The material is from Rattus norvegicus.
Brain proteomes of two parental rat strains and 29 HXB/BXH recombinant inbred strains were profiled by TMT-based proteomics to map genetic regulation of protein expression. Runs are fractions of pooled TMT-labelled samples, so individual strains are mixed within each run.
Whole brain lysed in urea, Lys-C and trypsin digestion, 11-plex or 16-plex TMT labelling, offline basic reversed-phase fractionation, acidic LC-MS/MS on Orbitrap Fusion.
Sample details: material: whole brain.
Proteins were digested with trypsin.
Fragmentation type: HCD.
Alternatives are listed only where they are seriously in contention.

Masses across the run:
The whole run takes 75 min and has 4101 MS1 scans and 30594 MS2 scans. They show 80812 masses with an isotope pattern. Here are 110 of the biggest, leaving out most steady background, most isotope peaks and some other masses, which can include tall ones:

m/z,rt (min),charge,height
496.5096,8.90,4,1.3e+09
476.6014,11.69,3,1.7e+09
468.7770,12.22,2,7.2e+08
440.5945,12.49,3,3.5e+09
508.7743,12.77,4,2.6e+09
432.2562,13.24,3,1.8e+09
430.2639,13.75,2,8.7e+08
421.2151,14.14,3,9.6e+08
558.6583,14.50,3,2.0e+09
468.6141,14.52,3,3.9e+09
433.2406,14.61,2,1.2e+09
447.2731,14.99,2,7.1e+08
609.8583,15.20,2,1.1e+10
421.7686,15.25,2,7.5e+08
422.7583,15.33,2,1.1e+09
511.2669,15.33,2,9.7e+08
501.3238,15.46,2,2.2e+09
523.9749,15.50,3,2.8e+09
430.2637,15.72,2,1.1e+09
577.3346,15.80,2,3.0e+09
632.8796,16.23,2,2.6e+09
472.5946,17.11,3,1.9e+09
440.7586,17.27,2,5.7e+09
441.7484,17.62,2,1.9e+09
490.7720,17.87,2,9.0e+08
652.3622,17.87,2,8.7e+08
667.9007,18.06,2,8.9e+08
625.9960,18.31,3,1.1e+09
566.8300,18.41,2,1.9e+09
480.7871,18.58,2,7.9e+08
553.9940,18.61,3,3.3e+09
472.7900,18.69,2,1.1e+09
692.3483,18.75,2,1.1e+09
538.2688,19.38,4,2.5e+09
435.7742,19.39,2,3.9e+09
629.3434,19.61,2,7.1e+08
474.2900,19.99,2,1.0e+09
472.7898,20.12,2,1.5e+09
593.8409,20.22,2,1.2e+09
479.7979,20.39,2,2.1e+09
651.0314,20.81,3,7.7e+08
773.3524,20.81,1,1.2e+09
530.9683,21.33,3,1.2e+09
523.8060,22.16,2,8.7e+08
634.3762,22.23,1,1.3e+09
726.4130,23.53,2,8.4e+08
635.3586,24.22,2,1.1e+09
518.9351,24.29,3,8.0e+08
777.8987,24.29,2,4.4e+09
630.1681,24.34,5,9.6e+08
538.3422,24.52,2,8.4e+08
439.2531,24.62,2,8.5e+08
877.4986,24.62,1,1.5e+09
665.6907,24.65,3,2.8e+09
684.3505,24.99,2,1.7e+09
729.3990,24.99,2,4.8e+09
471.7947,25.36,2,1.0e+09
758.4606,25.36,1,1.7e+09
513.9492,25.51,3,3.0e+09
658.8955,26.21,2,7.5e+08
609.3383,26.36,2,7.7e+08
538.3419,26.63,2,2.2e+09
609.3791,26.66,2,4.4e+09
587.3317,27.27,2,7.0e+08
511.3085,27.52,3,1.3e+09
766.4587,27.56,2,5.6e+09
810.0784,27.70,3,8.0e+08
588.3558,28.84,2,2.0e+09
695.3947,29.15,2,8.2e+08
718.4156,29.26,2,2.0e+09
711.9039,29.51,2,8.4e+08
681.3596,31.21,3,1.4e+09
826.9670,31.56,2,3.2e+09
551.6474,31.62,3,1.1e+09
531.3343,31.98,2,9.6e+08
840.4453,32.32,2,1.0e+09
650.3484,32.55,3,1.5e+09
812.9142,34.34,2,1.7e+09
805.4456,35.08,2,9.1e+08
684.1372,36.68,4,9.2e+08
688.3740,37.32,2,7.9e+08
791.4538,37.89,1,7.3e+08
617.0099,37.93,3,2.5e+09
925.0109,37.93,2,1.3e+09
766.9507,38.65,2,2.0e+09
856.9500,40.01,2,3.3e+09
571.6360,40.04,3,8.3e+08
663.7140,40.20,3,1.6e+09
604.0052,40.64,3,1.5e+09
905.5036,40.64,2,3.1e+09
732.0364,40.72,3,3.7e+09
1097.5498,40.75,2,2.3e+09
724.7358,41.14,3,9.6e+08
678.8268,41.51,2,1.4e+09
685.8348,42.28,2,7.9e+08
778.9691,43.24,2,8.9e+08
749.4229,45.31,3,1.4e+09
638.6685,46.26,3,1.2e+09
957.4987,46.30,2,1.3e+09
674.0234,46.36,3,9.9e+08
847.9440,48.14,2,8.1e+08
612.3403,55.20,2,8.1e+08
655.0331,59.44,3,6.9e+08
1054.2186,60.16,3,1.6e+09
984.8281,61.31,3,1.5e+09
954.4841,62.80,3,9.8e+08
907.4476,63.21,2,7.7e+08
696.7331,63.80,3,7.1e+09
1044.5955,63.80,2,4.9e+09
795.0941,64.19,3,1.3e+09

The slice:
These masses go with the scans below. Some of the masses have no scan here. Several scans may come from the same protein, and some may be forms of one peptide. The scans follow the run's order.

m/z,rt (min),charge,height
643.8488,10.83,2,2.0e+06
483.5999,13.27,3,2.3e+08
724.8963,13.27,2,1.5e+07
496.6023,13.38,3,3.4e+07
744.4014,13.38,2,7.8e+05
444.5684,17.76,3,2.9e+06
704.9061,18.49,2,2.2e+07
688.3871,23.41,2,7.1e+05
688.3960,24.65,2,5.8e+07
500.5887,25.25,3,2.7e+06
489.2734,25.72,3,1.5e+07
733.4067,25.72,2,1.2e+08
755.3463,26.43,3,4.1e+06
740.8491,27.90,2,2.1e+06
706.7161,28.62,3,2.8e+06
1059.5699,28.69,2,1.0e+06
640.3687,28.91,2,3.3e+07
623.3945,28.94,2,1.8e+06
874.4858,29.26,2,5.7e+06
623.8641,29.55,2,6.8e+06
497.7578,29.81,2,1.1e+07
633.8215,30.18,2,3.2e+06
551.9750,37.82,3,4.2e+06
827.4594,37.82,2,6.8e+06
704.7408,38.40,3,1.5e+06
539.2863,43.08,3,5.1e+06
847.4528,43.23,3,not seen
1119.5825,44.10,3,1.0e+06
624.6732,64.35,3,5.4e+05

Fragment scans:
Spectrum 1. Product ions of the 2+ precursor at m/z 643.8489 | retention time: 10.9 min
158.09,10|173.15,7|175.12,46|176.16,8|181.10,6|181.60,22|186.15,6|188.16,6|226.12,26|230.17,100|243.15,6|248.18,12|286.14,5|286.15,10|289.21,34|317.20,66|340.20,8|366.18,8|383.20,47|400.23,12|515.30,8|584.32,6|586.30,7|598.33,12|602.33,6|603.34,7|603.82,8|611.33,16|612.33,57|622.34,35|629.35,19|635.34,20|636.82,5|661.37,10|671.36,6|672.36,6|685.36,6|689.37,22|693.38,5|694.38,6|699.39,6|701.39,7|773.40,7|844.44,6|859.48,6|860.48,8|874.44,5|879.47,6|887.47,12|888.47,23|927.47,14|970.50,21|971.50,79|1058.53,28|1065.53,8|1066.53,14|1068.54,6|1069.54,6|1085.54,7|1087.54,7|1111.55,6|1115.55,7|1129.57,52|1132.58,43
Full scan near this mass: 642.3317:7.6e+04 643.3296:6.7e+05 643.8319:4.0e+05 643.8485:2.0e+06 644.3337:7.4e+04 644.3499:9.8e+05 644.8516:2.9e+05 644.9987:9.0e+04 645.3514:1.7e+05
Labelled peaks: y1+ at 175.12, y3+ at 400.23, y5+ at 598.33, y6+ at 685.36, y9+ at 970.50, b1+ at 317.20, b3+ at 515.30, b4+ at 602.33, b5+ at 689.37, b7+ at 887.47, y1-NH3+ at 158.09, y2-NH3+ at 286.15, y3-NH3+ at 383.20, b4-H2O+ at 584.32, b5-H2O+ at 671.36, a1+ at 289.21, a5+ at 661.37, a7+ at 859.48, internal PTS at 286.14, intact tag at 230.17
ID: (+229.16)-SPTSSPTPQR (confidence 99%)
Protein: Dynamin-1 (Dnm1, P21575)

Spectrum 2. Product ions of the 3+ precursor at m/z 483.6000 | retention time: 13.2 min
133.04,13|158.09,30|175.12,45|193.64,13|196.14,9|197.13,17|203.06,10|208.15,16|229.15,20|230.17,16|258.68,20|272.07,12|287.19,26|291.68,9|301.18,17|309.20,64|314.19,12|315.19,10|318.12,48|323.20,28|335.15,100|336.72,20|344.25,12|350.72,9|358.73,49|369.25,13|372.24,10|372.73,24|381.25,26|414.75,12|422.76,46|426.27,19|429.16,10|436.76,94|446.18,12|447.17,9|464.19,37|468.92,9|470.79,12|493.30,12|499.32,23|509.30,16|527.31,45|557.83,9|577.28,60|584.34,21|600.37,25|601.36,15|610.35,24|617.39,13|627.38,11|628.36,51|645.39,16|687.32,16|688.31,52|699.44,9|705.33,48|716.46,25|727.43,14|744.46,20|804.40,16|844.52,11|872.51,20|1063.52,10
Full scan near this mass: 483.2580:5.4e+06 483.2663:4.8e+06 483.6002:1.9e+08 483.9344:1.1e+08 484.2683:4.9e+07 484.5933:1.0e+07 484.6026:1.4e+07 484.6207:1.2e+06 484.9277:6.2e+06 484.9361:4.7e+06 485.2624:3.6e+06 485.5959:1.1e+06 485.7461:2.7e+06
Labelled peaks: y1+ at 175.12, y2+ at 335.15, y3+ at 464.19, y4+ at 577.28, y5+ at 705.33, y6+ at 804.40, y9+ at 1063.52, b1++ at 193.64, b4+ at 645.39, b4++ at 323.20, b5+ at 744.46, b5++ at 372.73, b6+ at 872.51, b6++ at 436.76, b7++ at 493.30, b8++ at 557.83, y1-NH3+ at 158.09, y2-NH3+ at 318.12, y3-H2O+ at 446.18, y3-NH3+ at 447.17, y5-H2O+ at 687.32, y5-NH3+ at 688.31, b2-NH3+ at 426.27, b3-NH3+ at 527.31, b4-H2O+ at 627.38, b4-NH3+ at 628.36, b4-H2O++ at 314.19, b5-NH3+ at 727.43, a4+ at 617.39, a5+ at 716.46, a6+ at 844.52, imm. C(cam) at 133.04, intact tag at 230.17
ID: (+229.16)-RGTTVQLEC(+57.02)R (confidence 99%)
Protein: Isoform 2 of Neurofascin (Nfasc, P97685-2) (or a close relative)

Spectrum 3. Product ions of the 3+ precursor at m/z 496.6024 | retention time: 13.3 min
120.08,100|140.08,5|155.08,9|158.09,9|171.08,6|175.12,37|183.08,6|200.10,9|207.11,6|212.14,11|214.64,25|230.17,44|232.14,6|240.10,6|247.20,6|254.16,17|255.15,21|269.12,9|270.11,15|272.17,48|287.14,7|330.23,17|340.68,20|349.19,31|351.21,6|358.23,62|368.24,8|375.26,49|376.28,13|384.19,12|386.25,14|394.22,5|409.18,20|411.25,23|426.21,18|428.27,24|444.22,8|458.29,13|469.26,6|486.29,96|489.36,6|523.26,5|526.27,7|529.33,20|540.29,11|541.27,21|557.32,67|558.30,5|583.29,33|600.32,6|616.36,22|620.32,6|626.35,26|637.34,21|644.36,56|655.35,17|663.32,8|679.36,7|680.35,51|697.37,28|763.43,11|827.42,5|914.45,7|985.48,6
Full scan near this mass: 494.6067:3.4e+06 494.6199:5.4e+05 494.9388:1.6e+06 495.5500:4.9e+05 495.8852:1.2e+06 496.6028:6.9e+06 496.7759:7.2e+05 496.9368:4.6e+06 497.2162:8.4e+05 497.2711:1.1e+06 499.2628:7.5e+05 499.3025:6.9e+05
Labelled peaks: y1+ at 175.12, y2+ at 272.17, y3+ at 428.27, y3++ at 214.64, y5+ at 600.32, y6+ at 697.37, y6++ at 349.19, b1+ at 358.23, b2+ at 486.29, b3+ at 557.32, b4+ at 644.36, y1-NH3+ at 158.09, y2-H2O+ at 254.16, y2-NH3+ at 255.15, y3-NH3+ at 411.25, y4-NH3+ at 526.27, y5-NH3+ at 583.29, y6-H2O+ at 679.36, y6-NH3+ at 680.35, y6-NH3++ at 340.68, y7-NH3+ at 827.42, y8-NH3+ at 914.45, y9-NH3+ at 985.48, b2-NH3+ at 469.26, b4-H2O+ at 626.35, a1+ at 330.23, a2+ at 458.29, a3+ at 529.33, a4+ at 616.36, internal PG at 155.08, internal QA at 200.10, internal QAS-H2O at 269.12, internal PGD at 270.11, internal QAS at 287.14, internal PGDR at 426.21, internal PGDRP at 523.26, imm. F at 120.08, intact tag at 230.17
ID: (+229.16)-QQASFPGDRPR (confidence 99%)
Protein: Isoform 2 of Neurofascin (Nfasc, P97685-2) (or a close relative)

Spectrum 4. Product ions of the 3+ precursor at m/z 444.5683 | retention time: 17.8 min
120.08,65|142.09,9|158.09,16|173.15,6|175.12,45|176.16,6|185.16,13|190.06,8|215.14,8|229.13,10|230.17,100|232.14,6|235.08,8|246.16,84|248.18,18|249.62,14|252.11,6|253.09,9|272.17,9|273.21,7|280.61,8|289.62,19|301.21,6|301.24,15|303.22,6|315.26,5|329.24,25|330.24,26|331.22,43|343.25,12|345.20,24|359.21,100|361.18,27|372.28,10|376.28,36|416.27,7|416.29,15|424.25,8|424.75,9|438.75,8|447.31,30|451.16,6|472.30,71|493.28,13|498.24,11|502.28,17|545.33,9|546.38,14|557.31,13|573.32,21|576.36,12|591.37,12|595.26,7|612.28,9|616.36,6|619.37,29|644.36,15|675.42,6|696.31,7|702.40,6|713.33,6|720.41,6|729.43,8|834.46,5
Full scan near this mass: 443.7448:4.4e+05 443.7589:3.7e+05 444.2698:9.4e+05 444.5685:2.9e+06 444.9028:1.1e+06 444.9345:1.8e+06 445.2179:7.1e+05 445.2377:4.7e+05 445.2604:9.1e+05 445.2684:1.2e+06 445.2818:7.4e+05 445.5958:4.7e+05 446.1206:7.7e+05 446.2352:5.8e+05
Labelled peaks: y1+ at 175.12, y2+ at 246.16, y3+ at 361.18, y4+ at 498.24, y4++ at 249.62, y5+ at 612.28, y6+ at 713.33, b1+ at 359.21, b2+ at 472.30, b3+ at 619.37, b4+ at 720.41, b5+ at 834.46, y1-NH3+ at 158.09, y2-NH3+ at 229.13, y5-NH3+ at 595.26, y6-NH3+ at 696.31, b4-H2O+ at 702.40, a1+ at 331.22, a3+ at 591.37, internal NH at 252.11, internal HD at 253.09, imm. F at 120.08, intact tag at 230.17
ID: (+229.16)-ELFTNHDAR (confidence 99%)
Protein: Breast cancer anti-estrogen resistance protein 3 homolog (Bcar3, D3ZAZ5)

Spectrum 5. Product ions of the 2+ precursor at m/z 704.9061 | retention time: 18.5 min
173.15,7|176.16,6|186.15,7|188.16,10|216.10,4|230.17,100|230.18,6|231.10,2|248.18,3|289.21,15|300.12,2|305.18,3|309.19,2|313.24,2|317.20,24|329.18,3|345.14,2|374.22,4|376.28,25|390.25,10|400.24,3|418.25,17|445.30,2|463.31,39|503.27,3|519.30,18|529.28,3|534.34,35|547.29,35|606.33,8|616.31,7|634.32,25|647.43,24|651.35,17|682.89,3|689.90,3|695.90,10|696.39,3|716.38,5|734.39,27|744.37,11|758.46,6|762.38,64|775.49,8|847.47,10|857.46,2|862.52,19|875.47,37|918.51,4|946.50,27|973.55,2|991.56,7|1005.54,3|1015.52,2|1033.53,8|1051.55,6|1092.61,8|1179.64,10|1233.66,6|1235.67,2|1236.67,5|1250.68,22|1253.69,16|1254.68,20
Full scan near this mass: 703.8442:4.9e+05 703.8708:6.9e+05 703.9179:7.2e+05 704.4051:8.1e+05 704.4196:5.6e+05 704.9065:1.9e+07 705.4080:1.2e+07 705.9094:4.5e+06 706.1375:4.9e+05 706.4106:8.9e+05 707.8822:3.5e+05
Labelled peaks: y1+ at 376.28, y2+ at 463.31, y3+ at 534.34, y4+ at 647.43, y5+ at 775.49, y6+ at 862.52, y7+ at 991.56, y8+ at 1092.61, b1+ at 317.20, b2+ at 418.25, b3+ at 547.29, b4+ at 634.32, b5+ at 762.38, b6+ at 875.47, b7+ at 946.50, b8+ at 1033.53, y2-H2O+ at 445.30, y5-NH3+ at 758.46, y7-H2O+ at 973.55, b2-H2O+ at 400.24, b3-H2O+ at 529.28, b4-H2O+ at 616.31, b5-H2O+ at 744.37, b6-H2O+ at 857.46, b8-H2O+ at 1015.52, a1+ at 289.21, a2+ at 390.25, a3+ at 519.30, a4+ at 606.33, a5+ at 734.39, a6+ at 847.47, a7+ at 918.51, a8+ at 1005.54, prec-H2O++ at 695.90, prec-NH3++ at 696.39, internal SQ at 216.10, internal TE at 231.10, internal SQL at 329.18, internal ESQ at 345.14, intact tag at 230.17
ID: (+229.16)-STESQLASK(+229.16) (confidence 99%)
Protein: Beta-adducin (Add2, Q05764)

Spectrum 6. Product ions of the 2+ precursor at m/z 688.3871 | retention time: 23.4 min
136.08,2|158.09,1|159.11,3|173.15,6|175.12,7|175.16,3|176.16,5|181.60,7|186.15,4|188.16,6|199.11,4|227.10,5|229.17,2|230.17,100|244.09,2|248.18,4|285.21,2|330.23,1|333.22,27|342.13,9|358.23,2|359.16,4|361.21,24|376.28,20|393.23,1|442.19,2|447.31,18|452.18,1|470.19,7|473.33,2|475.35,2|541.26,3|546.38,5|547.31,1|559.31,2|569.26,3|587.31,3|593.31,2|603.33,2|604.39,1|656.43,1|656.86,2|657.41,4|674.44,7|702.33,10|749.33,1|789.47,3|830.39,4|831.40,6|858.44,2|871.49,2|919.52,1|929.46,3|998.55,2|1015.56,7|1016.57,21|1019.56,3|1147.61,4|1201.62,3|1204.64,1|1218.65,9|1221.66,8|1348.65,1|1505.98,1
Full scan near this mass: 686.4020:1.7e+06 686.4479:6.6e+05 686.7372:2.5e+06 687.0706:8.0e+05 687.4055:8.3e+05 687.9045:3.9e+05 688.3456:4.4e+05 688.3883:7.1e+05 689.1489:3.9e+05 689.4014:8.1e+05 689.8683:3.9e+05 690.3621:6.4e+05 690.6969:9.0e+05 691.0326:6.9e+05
Labelled peaks: y1+ at 376.28, y2+ at 447.31, y3+ at 546.38, y4+ at 674.44, y5+ at 789.47, y7+ at 1015.56, b1+ at 361.21, b3+ at 587.31, b4+ at 702.33, b5+ at 830.39, b6+ at 929.46, y4-H2O+ at 656.43, y4-NH3+ at 657.41, a1+ at 333.22, a3+ at 559.31, internal PED at 342.13, internal PEDQ at 470.19, internal PEDQV at 569.26, intact tag at 230.17
ID: (+229.16)-MPEDQVAK(+229.16) (confidence 99%)
Protein: Isoform 2 of Neurofascin (Nfasc, P97685-2) (or a close relative)

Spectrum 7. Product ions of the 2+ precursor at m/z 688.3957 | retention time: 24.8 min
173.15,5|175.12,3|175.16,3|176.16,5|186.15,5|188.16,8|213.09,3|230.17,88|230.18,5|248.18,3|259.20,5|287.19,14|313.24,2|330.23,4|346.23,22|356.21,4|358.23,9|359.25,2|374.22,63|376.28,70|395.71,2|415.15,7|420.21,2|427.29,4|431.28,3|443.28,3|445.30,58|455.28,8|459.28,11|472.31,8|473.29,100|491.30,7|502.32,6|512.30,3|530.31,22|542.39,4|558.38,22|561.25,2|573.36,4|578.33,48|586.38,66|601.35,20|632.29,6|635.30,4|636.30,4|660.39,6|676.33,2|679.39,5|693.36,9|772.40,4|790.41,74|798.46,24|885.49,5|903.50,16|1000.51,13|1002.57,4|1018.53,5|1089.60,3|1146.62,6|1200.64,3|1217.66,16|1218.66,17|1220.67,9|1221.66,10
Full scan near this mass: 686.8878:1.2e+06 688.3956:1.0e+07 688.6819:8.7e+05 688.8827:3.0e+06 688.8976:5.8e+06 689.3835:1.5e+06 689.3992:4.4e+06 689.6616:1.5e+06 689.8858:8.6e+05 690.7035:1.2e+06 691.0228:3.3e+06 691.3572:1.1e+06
Labelled peaks: y1+ at 376.28, y2+ at 491.30, y3+ at 578.33, y4+ at 693.36, y5+ at 790.41, y5++ at 395.71, y6+ at 903.50, y7+ at 1002.57, y8+ at 1089.60, b1+ at 287.19, b2+ at 374.22, b3+ at 473.29, b4+ at 586.38, b6+ at 798.46, b7+ at 885.49, b8+ at 1000.51, y1-NH3+ at 359.25, y4-NH3+ at 676.33, y5-H2O+ at 772.40, b2-H2O+ at 356.21, b3-H2O+ at 455.28, a1+ at 259.20, a2+ at 346.23, a3+ at 445.30, a4+ at 558.38, prec-H2O++ at 679.39, internal PD at 213.09, internal PDSD at 415.15, intact tag at 230.17
ID: (+229.16)-GSVLPDSDK(+229.16) (confidence 99%)
Protein: Sterol carrier protein 2 (Scp2, P11915)

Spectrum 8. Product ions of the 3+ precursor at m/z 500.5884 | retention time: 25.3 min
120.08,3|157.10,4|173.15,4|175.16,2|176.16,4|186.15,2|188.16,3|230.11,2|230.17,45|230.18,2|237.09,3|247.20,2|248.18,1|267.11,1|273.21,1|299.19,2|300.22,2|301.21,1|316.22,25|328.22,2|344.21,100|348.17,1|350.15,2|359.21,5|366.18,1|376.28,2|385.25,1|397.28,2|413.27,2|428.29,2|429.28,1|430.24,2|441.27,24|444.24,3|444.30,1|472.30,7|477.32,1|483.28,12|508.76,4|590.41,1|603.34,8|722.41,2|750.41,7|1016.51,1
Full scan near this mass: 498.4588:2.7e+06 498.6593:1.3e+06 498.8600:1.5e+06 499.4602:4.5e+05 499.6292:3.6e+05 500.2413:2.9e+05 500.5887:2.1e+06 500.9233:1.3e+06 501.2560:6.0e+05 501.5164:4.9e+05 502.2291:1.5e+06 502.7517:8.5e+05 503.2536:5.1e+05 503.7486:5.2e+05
Labelled peaks: b1+ at 359.21, b2+ at 472.30, b3+ at 603.34, b4+ at 750.41, b5++ at 444.24, b6+ at 1016.51, b6++ at 508.76, y2-H2O+ at 230.11, a2+ at 444.30, a4+ at 722.41, imm. F at 120.08, intact tag at 230.17
ID: (+229.16)-ELMFHEVHQT (confidence 90%)
Protein: Coenzyme Q-binding protein COQ10 homolog B, mitochondrial (Coq10a, A0A0G2JYY6)

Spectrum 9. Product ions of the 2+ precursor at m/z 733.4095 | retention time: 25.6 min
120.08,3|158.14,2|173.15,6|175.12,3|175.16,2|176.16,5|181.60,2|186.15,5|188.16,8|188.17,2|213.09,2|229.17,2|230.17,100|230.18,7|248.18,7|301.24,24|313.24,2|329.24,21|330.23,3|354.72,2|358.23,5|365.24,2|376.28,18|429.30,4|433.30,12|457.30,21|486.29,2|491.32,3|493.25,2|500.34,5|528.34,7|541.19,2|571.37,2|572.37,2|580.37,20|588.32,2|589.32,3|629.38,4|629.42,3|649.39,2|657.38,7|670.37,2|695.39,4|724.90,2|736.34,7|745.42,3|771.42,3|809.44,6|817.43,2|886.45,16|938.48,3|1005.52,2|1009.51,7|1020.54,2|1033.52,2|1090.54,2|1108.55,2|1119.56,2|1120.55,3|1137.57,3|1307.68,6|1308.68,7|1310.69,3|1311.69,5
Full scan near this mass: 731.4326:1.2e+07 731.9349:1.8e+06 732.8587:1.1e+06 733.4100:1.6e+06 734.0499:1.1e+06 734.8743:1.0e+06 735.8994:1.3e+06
Labelled peaks: y1+ at 376.28, y2+ at 433.30, y3+ at 580.37, y4+ at 695.39, y5+ at 809.44, y6+ at 938.48, y7+ at 1009.51, y8+ at 1137.57, b1+ at 329.24, b2+ at 457.30, b3+ at 528.34, b4+ at 657.38, b5+ at 771.42, b6+ at 886.45, b7+ at 1033.52, b8+ at 1090.54, y8-H2O+ at 1119.56, y8-NH3+ at 1120.55, a1+ at 301.24, a2+ at 429.30, a3+ at 500.34, a4+ at 629.38, a7+ at 1005.52, prec-NH3++ at 724.90, imm. F at 120.08, intact tag at 230.17
ID: (+229.16)-VQAENDFGK(+229.16) (confidence 99%)
Protein: Isoform 2 of Neurofascin (Nfasc, P97685-2) (or a close relative)

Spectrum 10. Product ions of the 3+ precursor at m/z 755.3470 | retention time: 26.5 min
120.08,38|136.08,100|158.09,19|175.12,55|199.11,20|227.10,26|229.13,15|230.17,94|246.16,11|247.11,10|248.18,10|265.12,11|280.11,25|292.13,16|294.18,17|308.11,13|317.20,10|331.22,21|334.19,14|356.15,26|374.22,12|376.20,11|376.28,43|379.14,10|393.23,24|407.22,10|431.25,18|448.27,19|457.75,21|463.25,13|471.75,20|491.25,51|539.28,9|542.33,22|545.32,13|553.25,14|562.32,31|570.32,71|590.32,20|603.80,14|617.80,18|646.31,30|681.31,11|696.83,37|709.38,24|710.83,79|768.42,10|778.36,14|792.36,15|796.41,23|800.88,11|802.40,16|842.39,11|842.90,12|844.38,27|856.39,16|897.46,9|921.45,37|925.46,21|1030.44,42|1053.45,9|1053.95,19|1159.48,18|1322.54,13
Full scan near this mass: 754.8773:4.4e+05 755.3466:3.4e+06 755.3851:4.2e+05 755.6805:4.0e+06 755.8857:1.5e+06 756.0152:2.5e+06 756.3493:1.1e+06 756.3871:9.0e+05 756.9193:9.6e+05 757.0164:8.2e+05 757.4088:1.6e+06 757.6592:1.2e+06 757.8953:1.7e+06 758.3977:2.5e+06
Labelled peaks: y1+ at 175.12, y2+ at 246.16, y3+ at 393.23, y4+ at 553.25, y5+ at 681.31, y6+ at 844.38, y8+ at 1030.44, y9+ at 1159.48, y10+ at 1322.54, b1+ at 317.20, b2+ at 374.22, b3+ at 431.25, b4++ at 294.18, b6++ at 407.22, b7++ at 471.75, b9++ at 617.80, b10++ at 646.31, b11++ at 710.83, b12++ at 792.36, b13++ at 856.39, y1-NH3+ at 158.09, y2-NH3+ at 229.13, y3-NH3+ at 376.20, b4-NH3+ at 570.32, b5-NH3++ at 334.19, b6-NH3+ at 796.41, b7-NH3+ at 925.46, internal PE-CO at 199.11, internal PE at 227.10, internal C(+57.02)F-CO at 280.11, internal YQ at 292.13, internal C(+57.02)F at 308.11, internal PEE at 356.15, internal C(+57.02)FA at 379.14, imm. F at 120.08, imm. Y at 136.08, intact tag at 230.17
ID: (+229.16)-SGGRPEEYEGEYQC(+57.02)FAR (confidence 99%)
Protein: Isoform 2 of Neurofascin (Nfasc, P97685-2) (or a close relative)
Likely interfering peptide: (+229.16)-TC(+57.02)VPDMSDK(+229.16), charge 2, m/z 755.89; its peaks: y1+ at 376.28, b2+ at 491.25, b3+ at 590.32, y4+ at 709.38, b5+ at 802.40, y6+ at 921.45

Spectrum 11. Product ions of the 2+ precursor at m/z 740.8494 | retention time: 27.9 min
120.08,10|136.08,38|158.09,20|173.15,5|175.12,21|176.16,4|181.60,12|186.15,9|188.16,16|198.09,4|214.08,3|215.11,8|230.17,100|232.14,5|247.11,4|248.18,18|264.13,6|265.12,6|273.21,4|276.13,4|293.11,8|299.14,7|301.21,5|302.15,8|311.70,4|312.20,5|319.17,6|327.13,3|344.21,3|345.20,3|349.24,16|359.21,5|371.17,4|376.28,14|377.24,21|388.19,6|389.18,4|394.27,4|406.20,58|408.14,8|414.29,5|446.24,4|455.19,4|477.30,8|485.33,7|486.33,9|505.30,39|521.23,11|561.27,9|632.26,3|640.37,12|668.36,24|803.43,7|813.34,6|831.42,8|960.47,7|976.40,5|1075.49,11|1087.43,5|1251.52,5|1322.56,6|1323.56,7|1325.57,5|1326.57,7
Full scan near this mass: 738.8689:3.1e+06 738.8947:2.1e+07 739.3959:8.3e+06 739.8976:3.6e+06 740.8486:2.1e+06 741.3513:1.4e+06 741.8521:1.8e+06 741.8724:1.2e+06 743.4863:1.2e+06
Labelled peaks: y1+ at 175.12, y2+ at 232.14, y3+ at 319.17, y4+ at 406.20, y5+ at 521.23, y7+ at 813.34, y8+ at 976.40, b1+ at 377.24, b2+ at 505.30, b3+ at 668.36, b4+ at 831.42, b5+ at 960.47, b6+ at 1075.49, y1-NH3+ at 158.09, y2-NH3+ at 215.11, y3-NH3+ at 302.15, y4-H2O+ at 388.19, y4-NH3+ at 389.18, y6-H2O+ at 632.26, y9-NH3+ at 1087.43, a1+ at 349.24, a2+ at 477.30, a3+ at 640.37, a4+ at 803.43, internal YE-CO at 265.12, internal YE at 293.11, internal YY-CO at 299.14, internal YY at 327.13, internal YED at 408.14, internal QYY at 455.19, imm. F at 120.08, imm. Y at 136.08, intact tag at 230.17
ID: (+229.16)-FQYYEDSSGR (confidence 99%)
Protein: Integrin beta-3 (Itgb3, Q8R2H2)

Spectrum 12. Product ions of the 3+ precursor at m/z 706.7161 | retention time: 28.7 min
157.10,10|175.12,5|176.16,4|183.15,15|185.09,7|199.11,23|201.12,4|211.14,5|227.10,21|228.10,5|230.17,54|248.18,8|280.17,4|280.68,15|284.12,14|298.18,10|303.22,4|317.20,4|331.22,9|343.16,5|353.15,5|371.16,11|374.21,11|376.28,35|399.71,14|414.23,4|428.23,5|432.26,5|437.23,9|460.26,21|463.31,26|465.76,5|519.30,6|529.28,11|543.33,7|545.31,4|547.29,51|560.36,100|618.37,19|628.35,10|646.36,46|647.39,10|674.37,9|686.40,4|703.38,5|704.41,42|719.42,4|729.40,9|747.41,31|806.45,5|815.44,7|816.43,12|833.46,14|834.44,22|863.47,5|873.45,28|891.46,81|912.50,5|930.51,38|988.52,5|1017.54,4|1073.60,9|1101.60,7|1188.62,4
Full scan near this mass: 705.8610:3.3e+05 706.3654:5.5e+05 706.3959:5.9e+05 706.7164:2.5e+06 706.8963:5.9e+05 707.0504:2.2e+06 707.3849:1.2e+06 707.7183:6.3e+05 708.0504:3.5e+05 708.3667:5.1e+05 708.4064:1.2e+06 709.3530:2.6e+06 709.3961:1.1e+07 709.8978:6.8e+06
Labelled peaks: y1+ at 376.28, y2+ at 463.31, y3+ at 560.36, y3++ at 280.68, y4+ at 647.39, y5+ at 704.41, y6+ at 833.46, y7+ at 930.51, y7++ at 465.76, y8+ at 1017.54, b1+ at 331.22, b2+ at 460.26, b3+ at 547.29, b4+ at 646.36, b5+ at 747.41, b6+ at 834.44, b7+ at 891.46, b8+ at 988.52, b9+ at 1101.60, b10+ at 1188.62, y3-NH3+ at 543.33, y5-H2O+ at 686.40, y6-H2O+ at 815.44, y7-H2O+ at 912.50, b3-H2O+ at 529.28, b4-H2O+ at 628.35, b5-H2O+ at 729.40, b6-H2O+ at 816.43, b7-H2O+ at 873.45, a1+ at 303.22, a2+ at 432.26, a3+ at 519.30, a4+ at 618.37, a5+ at 719.42, a6+ at 806.45, a7+ at 863.47, a9+ at 1073.60, internal SP-CO at 157.10, internal PL-CO at 183.15, internal SP at 185.09, internal PE-CO at 199.11, internal VT at 201.12, internal PL at 211.14, internal PE at 227.10, internal PLS-H2O at 280.17, internal PEG at 284.12, internal PLS at 298.18, internal TSGP at 343.16, internal SPEG at 371.16, intact tag at 230.17
ID: (+229.16)-TESVTSGPLSPEGSPSK(+229.16) (confidence 99%)
Protein: Beta-adducin (Add2, Q05764)

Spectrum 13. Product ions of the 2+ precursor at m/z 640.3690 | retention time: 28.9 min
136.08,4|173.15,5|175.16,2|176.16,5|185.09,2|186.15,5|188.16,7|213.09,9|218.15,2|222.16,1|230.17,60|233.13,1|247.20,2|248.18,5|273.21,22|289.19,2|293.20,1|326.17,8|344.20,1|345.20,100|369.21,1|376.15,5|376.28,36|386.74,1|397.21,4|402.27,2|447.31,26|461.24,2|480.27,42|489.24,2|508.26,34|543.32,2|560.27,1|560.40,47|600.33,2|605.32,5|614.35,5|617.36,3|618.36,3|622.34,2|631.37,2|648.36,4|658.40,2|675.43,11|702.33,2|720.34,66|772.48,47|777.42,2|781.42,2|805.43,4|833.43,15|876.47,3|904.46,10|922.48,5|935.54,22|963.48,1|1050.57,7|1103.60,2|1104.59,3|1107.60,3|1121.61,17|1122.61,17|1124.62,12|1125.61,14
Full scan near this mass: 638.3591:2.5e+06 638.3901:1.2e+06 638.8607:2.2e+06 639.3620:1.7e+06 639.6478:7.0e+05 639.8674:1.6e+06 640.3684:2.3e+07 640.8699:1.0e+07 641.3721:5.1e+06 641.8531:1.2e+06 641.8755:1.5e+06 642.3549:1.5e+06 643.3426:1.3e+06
Labelled peaks: y1+ at 376.28, y2+ at 447.31, y3+ at 560.40, y4+ at 675.43, y5+ at 772.48, y5++ at 386.74, y6+ at 935.54, b1+ at 345.20, b2+ at 508.26, b3+ at 605.32, b4+ at 720.34, b5+ at 833.43, b6+ at 904.46, y4-NH3+ at 658.40, b4-H2O+ at 702.33, a2+ at 480.27, a5+ at 805.43, a6+ at 876.47, prec-H2O++ at 631.37, internal PD-CO at 185.09, internal PD at 213.09, internal PDL at 326.17, internal YPD at 376.15, internal PDLA at 397.21, internal YPDL at 489.24, imm. Y at 136.08, intact tag at 230.17
ID: (+229.16)-DYPDLAK(+229.16) (confidence 99%)
Protein: Sterol carrier protein 2 (Scp2, P11915)

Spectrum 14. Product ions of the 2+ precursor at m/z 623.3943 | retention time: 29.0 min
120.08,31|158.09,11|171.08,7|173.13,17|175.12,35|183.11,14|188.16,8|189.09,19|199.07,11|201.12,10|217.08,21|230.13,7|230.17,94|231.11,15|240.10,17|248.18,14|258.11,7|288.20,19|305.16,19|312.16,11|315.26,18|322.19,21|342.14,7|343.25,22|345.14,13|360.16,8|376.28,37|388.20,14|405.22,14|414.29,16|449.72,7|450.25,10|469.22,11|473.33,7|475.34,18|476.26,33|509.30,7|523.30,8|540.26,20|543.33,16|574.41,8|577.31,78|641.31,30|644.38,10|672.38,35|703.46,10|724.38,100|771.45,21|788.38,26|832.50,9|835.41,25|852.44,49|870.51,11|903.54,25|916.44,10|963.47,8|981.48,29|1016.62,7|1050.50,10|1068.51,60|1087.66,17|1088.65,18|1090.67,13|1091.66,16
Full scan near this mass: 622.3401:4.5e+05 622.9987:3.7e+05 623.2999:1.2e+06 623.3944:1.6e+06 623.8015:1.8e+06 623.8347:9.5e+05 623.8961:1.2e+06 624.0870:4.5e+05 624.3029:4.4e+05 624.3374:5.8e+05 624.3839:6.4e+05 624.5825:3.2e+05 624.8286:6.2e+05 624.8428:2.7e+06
Labelled peaks: y1+ at 376.28, y2+ at 475.34, y3+ at 574.41, y4+ at 703.46, y5+ at 832.50, y6+ at 903.54, b1+ at 343.25, b2+ at 414.29, b3+ at 543.33, b4+ at 672.38, b5+ at 771.45, b6+ at 870.51, a1+ at 315.26, a4+ at 644.38, intact tag at 230.17
ID: (+229.16)-IAEEVVK(+229.16) (confidence 99%)
Protein: Cytoplasmic dynein 2 heavy chain 1 (Dync2h1, Q9JJ79)

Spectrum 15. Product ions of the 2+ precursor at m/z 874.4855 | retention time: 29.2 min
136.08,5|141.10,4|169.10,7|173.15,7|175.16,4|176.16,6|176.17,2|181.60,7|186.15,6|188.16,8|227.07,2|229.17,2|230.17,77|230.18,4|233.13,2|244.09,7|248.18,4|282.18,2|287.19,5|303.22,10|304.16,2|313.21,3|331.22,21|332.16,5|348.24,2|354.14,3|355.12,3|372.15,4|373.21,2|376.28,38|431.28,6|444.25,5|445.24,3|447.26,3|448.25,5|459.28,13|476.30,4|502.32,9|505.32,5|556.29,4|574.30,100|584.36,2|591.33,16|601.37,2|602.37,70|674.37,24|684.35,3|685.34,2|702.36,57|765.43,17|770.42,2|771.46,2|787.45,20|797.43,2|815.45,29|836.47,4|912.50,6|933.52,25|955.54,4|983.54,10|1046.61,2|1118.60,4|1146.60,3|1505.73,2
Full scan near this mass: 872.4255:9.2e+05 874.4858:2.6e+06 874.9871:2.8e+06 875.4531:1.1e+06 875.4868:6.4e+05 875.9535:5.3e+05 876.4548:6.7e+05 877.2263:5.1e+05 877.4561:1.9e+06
Labelled peaks: y1+ at 376.28, y2+ at 505.32, y3+ at 602.37, y4+ at 765.43, y5+ at 836.47, y6+ at 933.52, y7+ at 1046.61, b1+ at 331.22, b2+ at 459.28, b3+ at 574.30, b4+ at 702.36, b5+ at 815.45, b6+ at 912.50, b7+ at 983.54, b8+ at 1146.60, y3-H2O+ at 584.36, b3-H2O+ at 556.29, b4-H2O+ at 684.35, b4-NH3+ at 685.34, b5-H2O+ at 797.43, a1+ at 303.22, a2+ at 431.28, a4+ at 674.37, a5+ at 787.45, a7+ at 955.54, a8+ at 1118.60, internal PA-CO at 141.10, internal PA at 169.10, internal QD at 244.09, internal LPA at 282.18, internal PAY at 332.16, internal QDQ at 372.15, internal LPAY at 445.24, imm. Y at 136.08, intact tag at 230.17
ID: (+229.16)-TQDQLPAYPEK(+229.16) (confidence 99%)
Protein: Trafficking protein particle complex subunit 8 (Trappc8, F1M9W9)

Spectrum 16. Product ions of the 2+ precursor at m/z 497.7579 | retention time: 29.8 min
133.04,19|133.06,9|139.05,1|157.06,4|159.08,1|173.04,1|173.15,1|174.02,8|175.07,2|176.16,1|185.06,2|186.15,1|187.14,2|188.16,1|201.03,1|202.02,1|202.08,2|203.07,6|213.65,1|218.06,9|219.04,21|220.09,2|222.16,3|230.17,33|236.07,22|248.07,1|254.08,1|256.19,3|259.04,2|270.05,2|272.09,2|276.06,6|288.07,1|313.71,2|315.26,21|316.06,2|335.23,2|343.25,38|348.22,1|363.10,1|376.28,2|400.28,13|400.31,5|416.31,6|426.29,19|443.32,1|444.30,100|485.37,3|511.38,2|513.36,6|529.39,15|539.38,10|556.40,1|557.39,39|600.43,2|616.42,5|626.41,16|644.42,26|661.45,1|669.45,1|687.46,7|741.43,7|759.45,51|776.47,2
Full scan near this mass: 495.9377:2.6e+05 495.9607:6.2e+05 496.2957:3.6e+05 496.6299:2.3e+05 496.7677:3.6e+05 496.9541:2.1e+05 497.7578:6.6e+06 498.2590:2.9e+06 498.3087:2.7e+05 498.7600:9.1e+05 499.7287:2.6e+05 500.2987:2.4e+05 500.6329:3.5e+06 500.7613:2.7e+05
Labelled peaks: y2+ at 236.07, b1+ at 343.25, b2+ at 444.30, b3+ at 557.39, b4+ at 644.42, b5+ at 759.45, y2-H2O+ at 218.06, b2-H2O+ at 426.29, b3-H2O+ at 539.38, b4-H2O+ at 626.41, b5-H2O+ at 741.43, a1+ at 315.26, a2+ at 416.31, a3+ at 529.39, a4+ at 616.42, internal SD-CO at 175.07, internal SD-H2O at 185.06, internal SD at 203.07, internal DC(+57.02)-CO at 248.07, internal DC(+57.02) at 276.06, internal SDC(+57.02) at 363.10, imm. C(cam) at 133.04, intact tag at 230.17
ID: (+229.16)-ITISDC(+57.02)G (confidence 85%) or (+229.16)-LTISDC(+57.02)G (confidence 10%)
The sequence fits with Ile and with Leu.
Protein: Peptidyl-prolyl cis-trans isomerase A (Ppia, P10111)

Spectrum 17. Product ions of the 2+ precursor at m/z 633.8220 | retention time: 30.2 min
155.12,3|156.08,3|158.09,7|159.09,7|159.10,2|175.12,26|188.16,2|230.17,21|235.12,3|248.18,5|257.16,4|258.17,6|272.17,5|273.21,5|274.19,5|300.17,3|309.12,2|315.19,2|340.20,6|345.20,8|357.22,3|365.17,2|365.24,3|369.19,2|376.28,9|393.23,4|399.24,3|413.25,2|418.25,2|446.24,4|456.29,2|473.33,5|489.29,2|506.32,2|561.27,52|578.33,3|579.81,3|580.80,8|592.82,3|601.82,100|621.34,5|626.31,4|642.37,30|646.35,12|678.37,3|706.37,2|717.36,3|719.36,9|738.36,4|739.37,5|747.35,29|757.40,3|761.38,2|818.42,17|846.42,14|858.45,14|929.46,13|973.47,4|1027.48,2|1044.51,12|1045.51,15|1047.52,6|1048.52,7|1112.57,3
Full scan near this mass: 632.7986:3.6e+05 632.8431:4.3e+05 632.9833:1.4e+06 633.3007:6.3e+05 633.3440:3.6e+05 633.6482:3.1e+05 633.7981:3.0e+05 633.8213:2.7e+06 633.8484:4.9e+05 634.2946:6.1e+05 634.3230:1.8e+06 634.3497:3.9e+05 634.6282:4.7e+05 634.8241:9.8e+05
Labelled peaks: y1+ at 175.12, y2+ at 274.19, y5+ at 706.37, b1+ at 345.20, b2+ at 446.24, b3+ at 561.27, b4+ at 747.35, b5+ at 846.42, y1-NH3+ at 158.09, y2-NH3+ at 257.16, y3-CH4SO+ at 357.22, y4-CH4SO+ at 456.29, y5-CH4SO+ at 642.37, y6-CH4SO+ at 757.40, y7-CH4SO+ at 858.45, b6-CH4SO+ at 929.46, a2+ at 418.25, a4+ at 719.36, a5+ at 818.42, prec-CH4SO++ at 601.82, imm. W at 159.09, intact tag at 230.17
ID: (+229.16)-DTDWVM(+15.99)VR (confidence 99%)
Protein: Phosphatidylinositol 4-kinase type 2-alpha (Pi4k2a, Q99M64)

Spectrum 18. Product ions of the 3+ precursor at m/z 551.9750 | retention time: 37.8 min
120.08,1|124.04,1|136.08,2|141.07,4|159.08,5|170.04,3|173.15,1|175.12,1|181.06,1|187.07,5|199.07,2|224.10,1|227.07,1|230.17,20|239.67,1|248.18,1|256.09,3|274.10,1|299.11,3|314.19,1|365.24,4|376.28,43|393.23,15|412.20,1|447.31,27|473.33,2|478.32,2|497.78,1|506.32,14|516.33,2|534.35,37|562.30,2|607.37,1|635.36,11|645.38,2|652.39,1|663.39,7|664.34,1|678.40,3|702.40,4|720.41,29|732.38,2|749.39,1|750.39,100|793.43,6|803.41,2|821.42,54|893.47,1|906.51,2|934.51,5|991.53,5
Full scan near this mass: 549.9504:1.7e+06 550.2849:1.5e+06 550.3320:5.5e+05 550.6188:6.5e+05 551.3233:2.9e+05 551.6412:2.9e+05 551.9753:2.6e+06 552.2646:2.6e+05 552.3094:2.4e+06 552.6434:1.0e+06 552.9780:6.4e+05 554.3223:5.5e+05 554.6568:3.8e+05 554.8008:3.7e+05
Labelled peaks: y1+ at 376.28, y2+ at 447.31, y3+ at 534.35, y4+ at 663.39, y5+ at 720.41, b1+ at 393.23, b2+ at 506.32, b3+ at 635.36, b4+ at 750.39, b5+ at 821.42, b6+ at 934.51, b7+ at 991.53, y3-H2O+ at 516.33, y4-H2O+ at 645.38, y5-H2O+ at 702.40, b4-H2O+ at 732.38, b5-H2O+ at 803.41, a1+ at 365.24, a2+ at 478.32, a3+ at 607.37, a5+ at 793.43, a6+ at 906.51, internal SA-H2O at 141.07, internal SA at 159.08, internal DA at 187.07, internal GES-H2O at 256.09, internal GES at 274.10, imm. Y at 136.08, intact tag at 230.17
ID: (+229.16)-YIEDAIGESAK(+229.16) (confidence 99%)
Protein: Vesicular glutamate transporter 1 (Slc17a7, Q62634)

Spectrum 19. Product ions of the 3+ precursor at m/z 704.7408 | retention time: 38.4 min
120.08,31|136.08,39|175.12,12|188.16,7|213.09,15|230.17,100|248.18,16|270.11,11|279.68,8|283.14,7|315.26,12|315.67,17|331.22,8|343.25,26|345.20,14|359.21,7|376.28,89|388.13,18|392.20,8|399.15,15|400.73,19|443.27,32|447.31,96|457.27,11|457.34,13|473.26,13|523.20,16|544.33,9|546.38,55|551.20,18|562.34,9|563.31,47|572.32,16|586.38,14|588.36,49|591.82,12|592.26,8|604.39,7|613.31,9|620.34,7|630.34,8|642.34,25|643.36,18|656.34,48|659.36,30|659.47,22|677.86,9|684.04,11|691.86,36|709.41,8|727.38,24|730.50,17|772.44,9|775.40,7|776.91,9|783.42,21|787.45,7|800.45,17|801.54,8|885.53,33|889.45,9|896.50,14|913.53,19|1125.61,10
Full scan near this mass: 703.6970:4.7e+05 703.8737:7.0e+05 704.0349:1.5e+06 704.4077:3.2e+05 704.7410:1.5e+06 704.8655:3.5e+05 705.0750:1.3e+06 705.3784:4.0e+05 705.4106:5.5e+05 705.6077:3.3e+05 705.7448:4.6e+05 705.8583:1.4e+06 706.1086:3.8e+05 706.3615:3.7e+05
Labelled peaks: y1+ at 376.28, y2+ at 447.31, y3+ at 546.38, y4+ at 659.47, y5+ at 730.50, y6+ at 801.54, b1+ at 359.21, b3+ at 630.34, b3++ at 315.67, b5+ at 800.45, b5++ at 400.73, b6+ at 913.53, b6++ at 457.27, b8+ at 1125.61, b8++ at 563.31, b9++ at 591.82, b10++ at 656.34, b11++ at 691.86, b12++ at 727.38, b3-NH3+ at 613.31, b5-NH3+ at 783.42, b6-NH3+ at 896.50, b13-NH3++ at 775.40, a1+ at 331.22, a6+ at 885.53, internal PD at 213.09, internal PDG at 270.11, internal PDGE at 399.15, intact tag at 230.17
ID: (+229.16)-ERDLGIPDGEAALVAK(+229.16) (confidence 99%)
Protein: KN motif and ankyrin repeat domain-containing protein 2 (Kank2, D3ZD05)

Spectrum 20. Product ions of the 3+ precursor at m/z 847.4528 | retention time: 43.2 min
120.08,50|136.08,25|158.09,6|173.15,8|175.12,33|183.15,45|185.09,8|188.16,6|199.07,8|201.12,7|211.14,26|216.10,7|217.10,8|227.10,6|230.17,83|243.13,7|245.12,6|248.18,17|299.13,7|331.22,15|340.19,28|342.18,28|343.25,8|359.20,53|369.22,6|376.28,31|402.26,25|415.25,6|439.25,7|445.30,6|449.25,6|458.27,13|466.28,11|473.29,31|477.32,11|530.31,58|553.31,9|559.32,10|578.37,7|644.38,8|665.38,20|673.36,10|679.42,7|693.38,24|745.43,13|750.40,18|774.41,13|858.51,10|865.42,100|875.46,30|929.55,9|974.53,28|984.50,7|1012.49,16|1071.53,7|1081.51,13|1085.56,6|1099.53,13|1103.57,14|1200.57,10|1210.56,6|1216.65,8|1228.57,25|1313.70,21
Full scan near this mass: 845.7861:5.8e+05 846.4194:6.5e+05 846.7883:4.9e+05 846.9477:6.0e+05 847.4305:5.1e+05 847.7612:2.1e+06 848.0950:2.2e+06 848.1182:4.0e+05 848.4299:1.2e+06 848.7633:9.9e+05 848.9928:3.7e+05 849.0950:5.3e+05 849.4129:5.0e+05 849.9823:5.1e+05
Labelled peaks: y1+ at 175.12, y3+ at 369.22, y4+ at 466.28, y5+ at 553.31, b1+ at 343.25, b4+ at 644.38, b5+ at 745.43, b6+ at 858.51, b7+ at 929.55, y1-NH3+ at 158.09, y4-NH3+ at 449.25, intact tag at 230.17
ID: (+229.16)-LVSDTLAEESSQQGTLVSPPPR (confidence 90%)
Protein: Zinc finger RNA binding protein 2 (Zfr2, A0A8I5Y1D0)
Likely interfering peptide: (+229.16)-TAAGYGDFSEPLEVTTNTVPSR, charge 3, m/z 847.76; its peaks: y3+ at 359.20, b2+ at 402.26, y4+ at 458.27, b3+ at 473.29, b4+ at 530.31, y5+ at 559.32, y6+ at 673.36, b5+ at 693.38, b6+ at 750.40, y7+ at 774.41, b7+ at 865.42, y8+ at 875.46, y9+ at 974.53, b8+ at 1012.49, b9+ at 1099.53, y10+ at 1103.57, y11+ at 1216.65, b10+ at 1228.57, y12+ at 1313.70

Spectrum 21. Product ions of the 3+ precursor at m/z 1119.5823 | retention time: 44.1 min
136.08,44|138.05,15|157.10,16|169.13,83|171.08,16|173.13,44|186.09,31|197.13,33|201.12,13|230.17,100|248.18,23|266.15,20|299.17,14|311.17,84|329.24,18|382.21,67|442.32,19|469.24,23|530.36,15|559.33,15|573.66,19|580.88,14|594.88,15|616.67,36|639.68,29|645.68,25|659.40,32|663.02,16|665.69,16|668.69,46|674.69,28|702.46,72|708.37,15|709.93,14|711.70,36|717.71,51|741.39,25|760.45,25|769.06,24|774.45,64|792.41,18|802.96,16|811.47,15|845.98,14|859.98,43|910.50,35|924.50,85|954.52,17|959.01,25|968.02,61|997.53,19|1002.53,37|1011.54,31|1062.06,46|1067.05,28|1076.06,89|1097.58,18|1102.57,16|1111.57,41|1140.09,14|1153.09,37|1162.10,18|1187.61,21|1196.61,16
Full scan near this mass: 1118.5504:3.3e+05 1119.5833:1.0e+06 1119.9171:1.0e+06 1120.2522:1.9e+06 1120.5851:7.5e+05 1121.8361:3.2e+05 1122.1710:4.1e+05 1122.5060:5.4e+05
Labelled peaks: b2+ at 702.46, b3++ at 530.36, b4++ at 594.88, b5++ at 659.40, b6++ at 709.93, b7++ at 774.45, b8++ at 802.96, b9++ at 859.98, b10++ at 924.50, b11++ at 968.02, b12++ at 1011.54, b13++ at 1076.06, b14++ at 1111.57, b15++ at 1162.10, b11-H2O++ at 959.01, b12-H2O++ at 1002.53, b13-H2O++ at 1067.05, b14-H2O++ at 1102.57, b15-H2O++ at 1153.09, b16-H2O++ at 1196.61, internal NAI at 299.17, internal PVN at 311.17, internal PVNA at 382.21, imm. Y at 136.08, intact tag at 230.17
ID: (+229.16)-K(+229.16)DK(+229.16)EETEGNESSEATSPVNAIYSLA (confidence 99%)
Protein: Isoform 2 of Neurofascin (Nfasc, P97685-2) (or a close relative)

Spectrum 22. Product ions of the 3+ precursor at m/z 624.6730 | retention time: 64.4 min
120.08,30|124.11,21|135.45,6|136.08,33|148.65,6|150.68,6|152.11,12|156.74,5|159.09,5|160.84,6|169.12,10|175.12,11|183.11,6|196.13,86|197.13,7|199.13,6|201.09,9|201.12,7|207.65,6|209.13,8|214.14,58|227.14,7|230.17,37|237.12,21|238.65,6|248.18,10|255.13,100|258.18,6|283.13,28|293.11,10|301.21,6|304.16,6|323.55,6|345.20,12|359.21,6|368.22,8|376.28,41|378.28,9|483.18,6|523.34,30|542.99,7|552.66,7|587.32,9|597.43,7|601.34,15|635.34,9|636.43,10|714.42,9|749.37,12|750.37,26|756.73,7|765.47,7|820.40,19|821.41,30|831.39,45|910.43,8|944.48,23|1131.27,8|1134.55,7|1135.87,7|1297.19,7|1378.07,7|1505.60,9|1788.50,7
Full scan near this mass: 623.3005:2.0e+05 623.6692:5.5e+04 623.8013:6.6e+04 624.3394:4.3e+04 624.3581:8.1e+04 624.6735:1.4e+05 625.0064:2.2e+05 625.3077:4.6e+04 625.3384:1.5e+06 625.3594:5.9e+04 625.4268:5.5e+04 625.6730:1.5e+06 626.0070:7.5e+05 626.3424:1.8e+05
Labelled peaks: y1+ at 376.28, y2+ at 523.34, y3+ at 636.43, y4+ at 765.47, b1+ at 345.20, b3+ at 587.32, b5+ at 831.39, b6+ at 944.48, imm. F at 120.08, imm. Y at 136.08, intact tag at 230.17
ID: (+229.16)-DLEEDLYELFK(+229.16) (confidence 99%)
Protein: Phosphatidylinositol 4-kinase type 2-alpha (Pi4k2a, Q99M64)

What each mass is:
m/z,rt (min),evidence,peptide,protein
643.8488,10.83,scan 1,(+229.16)-SPTSSPTPQR,Dnm1
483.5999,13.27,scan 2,(+229.16)-RGTTVQLEC(+57.02)R,Nfasc (or a close relative)
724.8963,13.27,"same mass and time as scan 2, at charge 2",(+229.16)-RGTTVQLEC(+57.02)R,Nfasc (or a close relative)
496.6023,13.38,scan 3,(+229.16)-QQASFPGDRPR,Nfasc (or a close relative)
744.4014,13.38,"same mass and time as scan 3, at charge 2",(+229.16)-QQASFPGDRPR,Nfasc (or a close relative)
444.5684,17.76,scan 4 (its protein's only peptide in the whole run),(+229.16)-ELFTNHDAR,Bcar3 (rests on one peptide)
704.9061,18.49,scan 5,(+229.16)-STESQLASK(+229.16),Add2
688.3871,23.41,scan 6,(+229.16)-MPEDQVAK(+229.16),Nfasc (or a close relative)
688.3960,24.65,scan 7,(+229.16)-GSVLPDSDK(+229.16),Scp2
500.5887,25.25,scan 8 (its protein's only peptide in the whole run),(+229.16)-ELMFHEVHQT,Coq10a (rests on one peptide)
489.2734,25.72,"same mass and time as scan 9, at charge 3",(+229.16)-VQAENDFGK(+229.16),Nfasc (or a close relative)
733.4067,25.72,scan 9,(+229.16)-VQAENDFGK(+229.16),Nfasc (or a close relative)
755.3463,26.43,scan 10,(+229.16)-SGGRPEEYEGEYQC(+57.02)FAR,Nfasc (or a close relative)
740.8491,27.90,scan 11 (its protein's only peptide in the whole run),(+229.16)-FQYYEDSSGR,Itgb3 (rests on one peptide)
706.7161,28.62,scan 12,(+229.16)-TESVTSGPLSPEGSPSK(+229.16),Add2
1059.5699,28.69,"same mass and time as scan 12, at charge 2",(+229.16)-TESVTSGPLSPEGSPSK(+229.16),Add2
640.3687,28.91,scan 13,(+229.16)-DYPDLAK(+229.16),Scp2
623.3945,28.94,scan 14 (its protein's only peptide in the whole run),(+229.16)-IAEEVVK(+229.16),Dync2h1 (rests on one peptide)
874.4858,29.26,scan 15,(+229.16)-TQDQLPAYPEK(+229.16),Trappc8
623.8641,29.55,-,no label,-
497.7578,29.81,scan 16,(+229.16)-ITISDC(+57.02)G,Ppia
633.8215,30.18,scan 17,(+229.16)-DTDWVM(+15.99)VR,Pi4k2a
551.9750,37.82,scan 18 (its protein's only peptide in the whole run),(+229.16)-YIEDAIGESAK(+229.16),Slc17a7 (rests on one peptide)
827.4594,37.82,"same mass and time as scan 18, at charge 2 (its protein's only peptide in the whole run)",(+229.16)-YIEDAIGESAK(+229.16),Slc17a7 (rests on one peptide)
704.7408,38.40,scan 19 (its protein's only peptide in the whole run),(+229.16)-ERDLGIPDGEAALVAK(+229.16),Kank2 (rests on one peptide)
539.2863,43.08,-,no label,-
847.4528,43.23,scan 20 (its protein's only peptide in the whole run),(+229.16)-LVSDTLAEESSQQGTLVSPPPR,Zfr2 (rests on one peptide)
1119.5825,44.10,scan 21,(+229.16)-K(+229.16)DK(+229.16)EETEGNESSEATSPVNAIYSLA,Nfasc (or a close relative)
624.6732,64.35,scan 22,(+229.16)-DLEEDLYELFK(+229.16),Pi4k2a

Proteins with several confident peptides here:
- Scans 2, 3, 6, 9, 10 and 21: 6 peptides of Isoform 2 of Neurofascin (Nfasc, P97685-2). These scans cover residues 99-115, 538-555, 812-820, 893-903 and 1165-1189 of its 1189 residues. Each could also come from a close relative.
- Scans 5 and 12: 2 peptides of Beta-adducin (Add2, Q05764). These scans cover residues 532-540 and 683-699 of its 725 residues.
- Scans 7 and 13: 2 peptides of Sterol carrier protein 2 (Scp2, P11915). These scans cover residues 34-40 and 483-491 of its 547 residues.
- Scans 17 and 22: 2 peptides of Phosphatidylinositol 4-kinase type 2-alpha (Pi4k2a, Q99M64). These scans cover residues 328-335 and 395-405 of its 478 residues.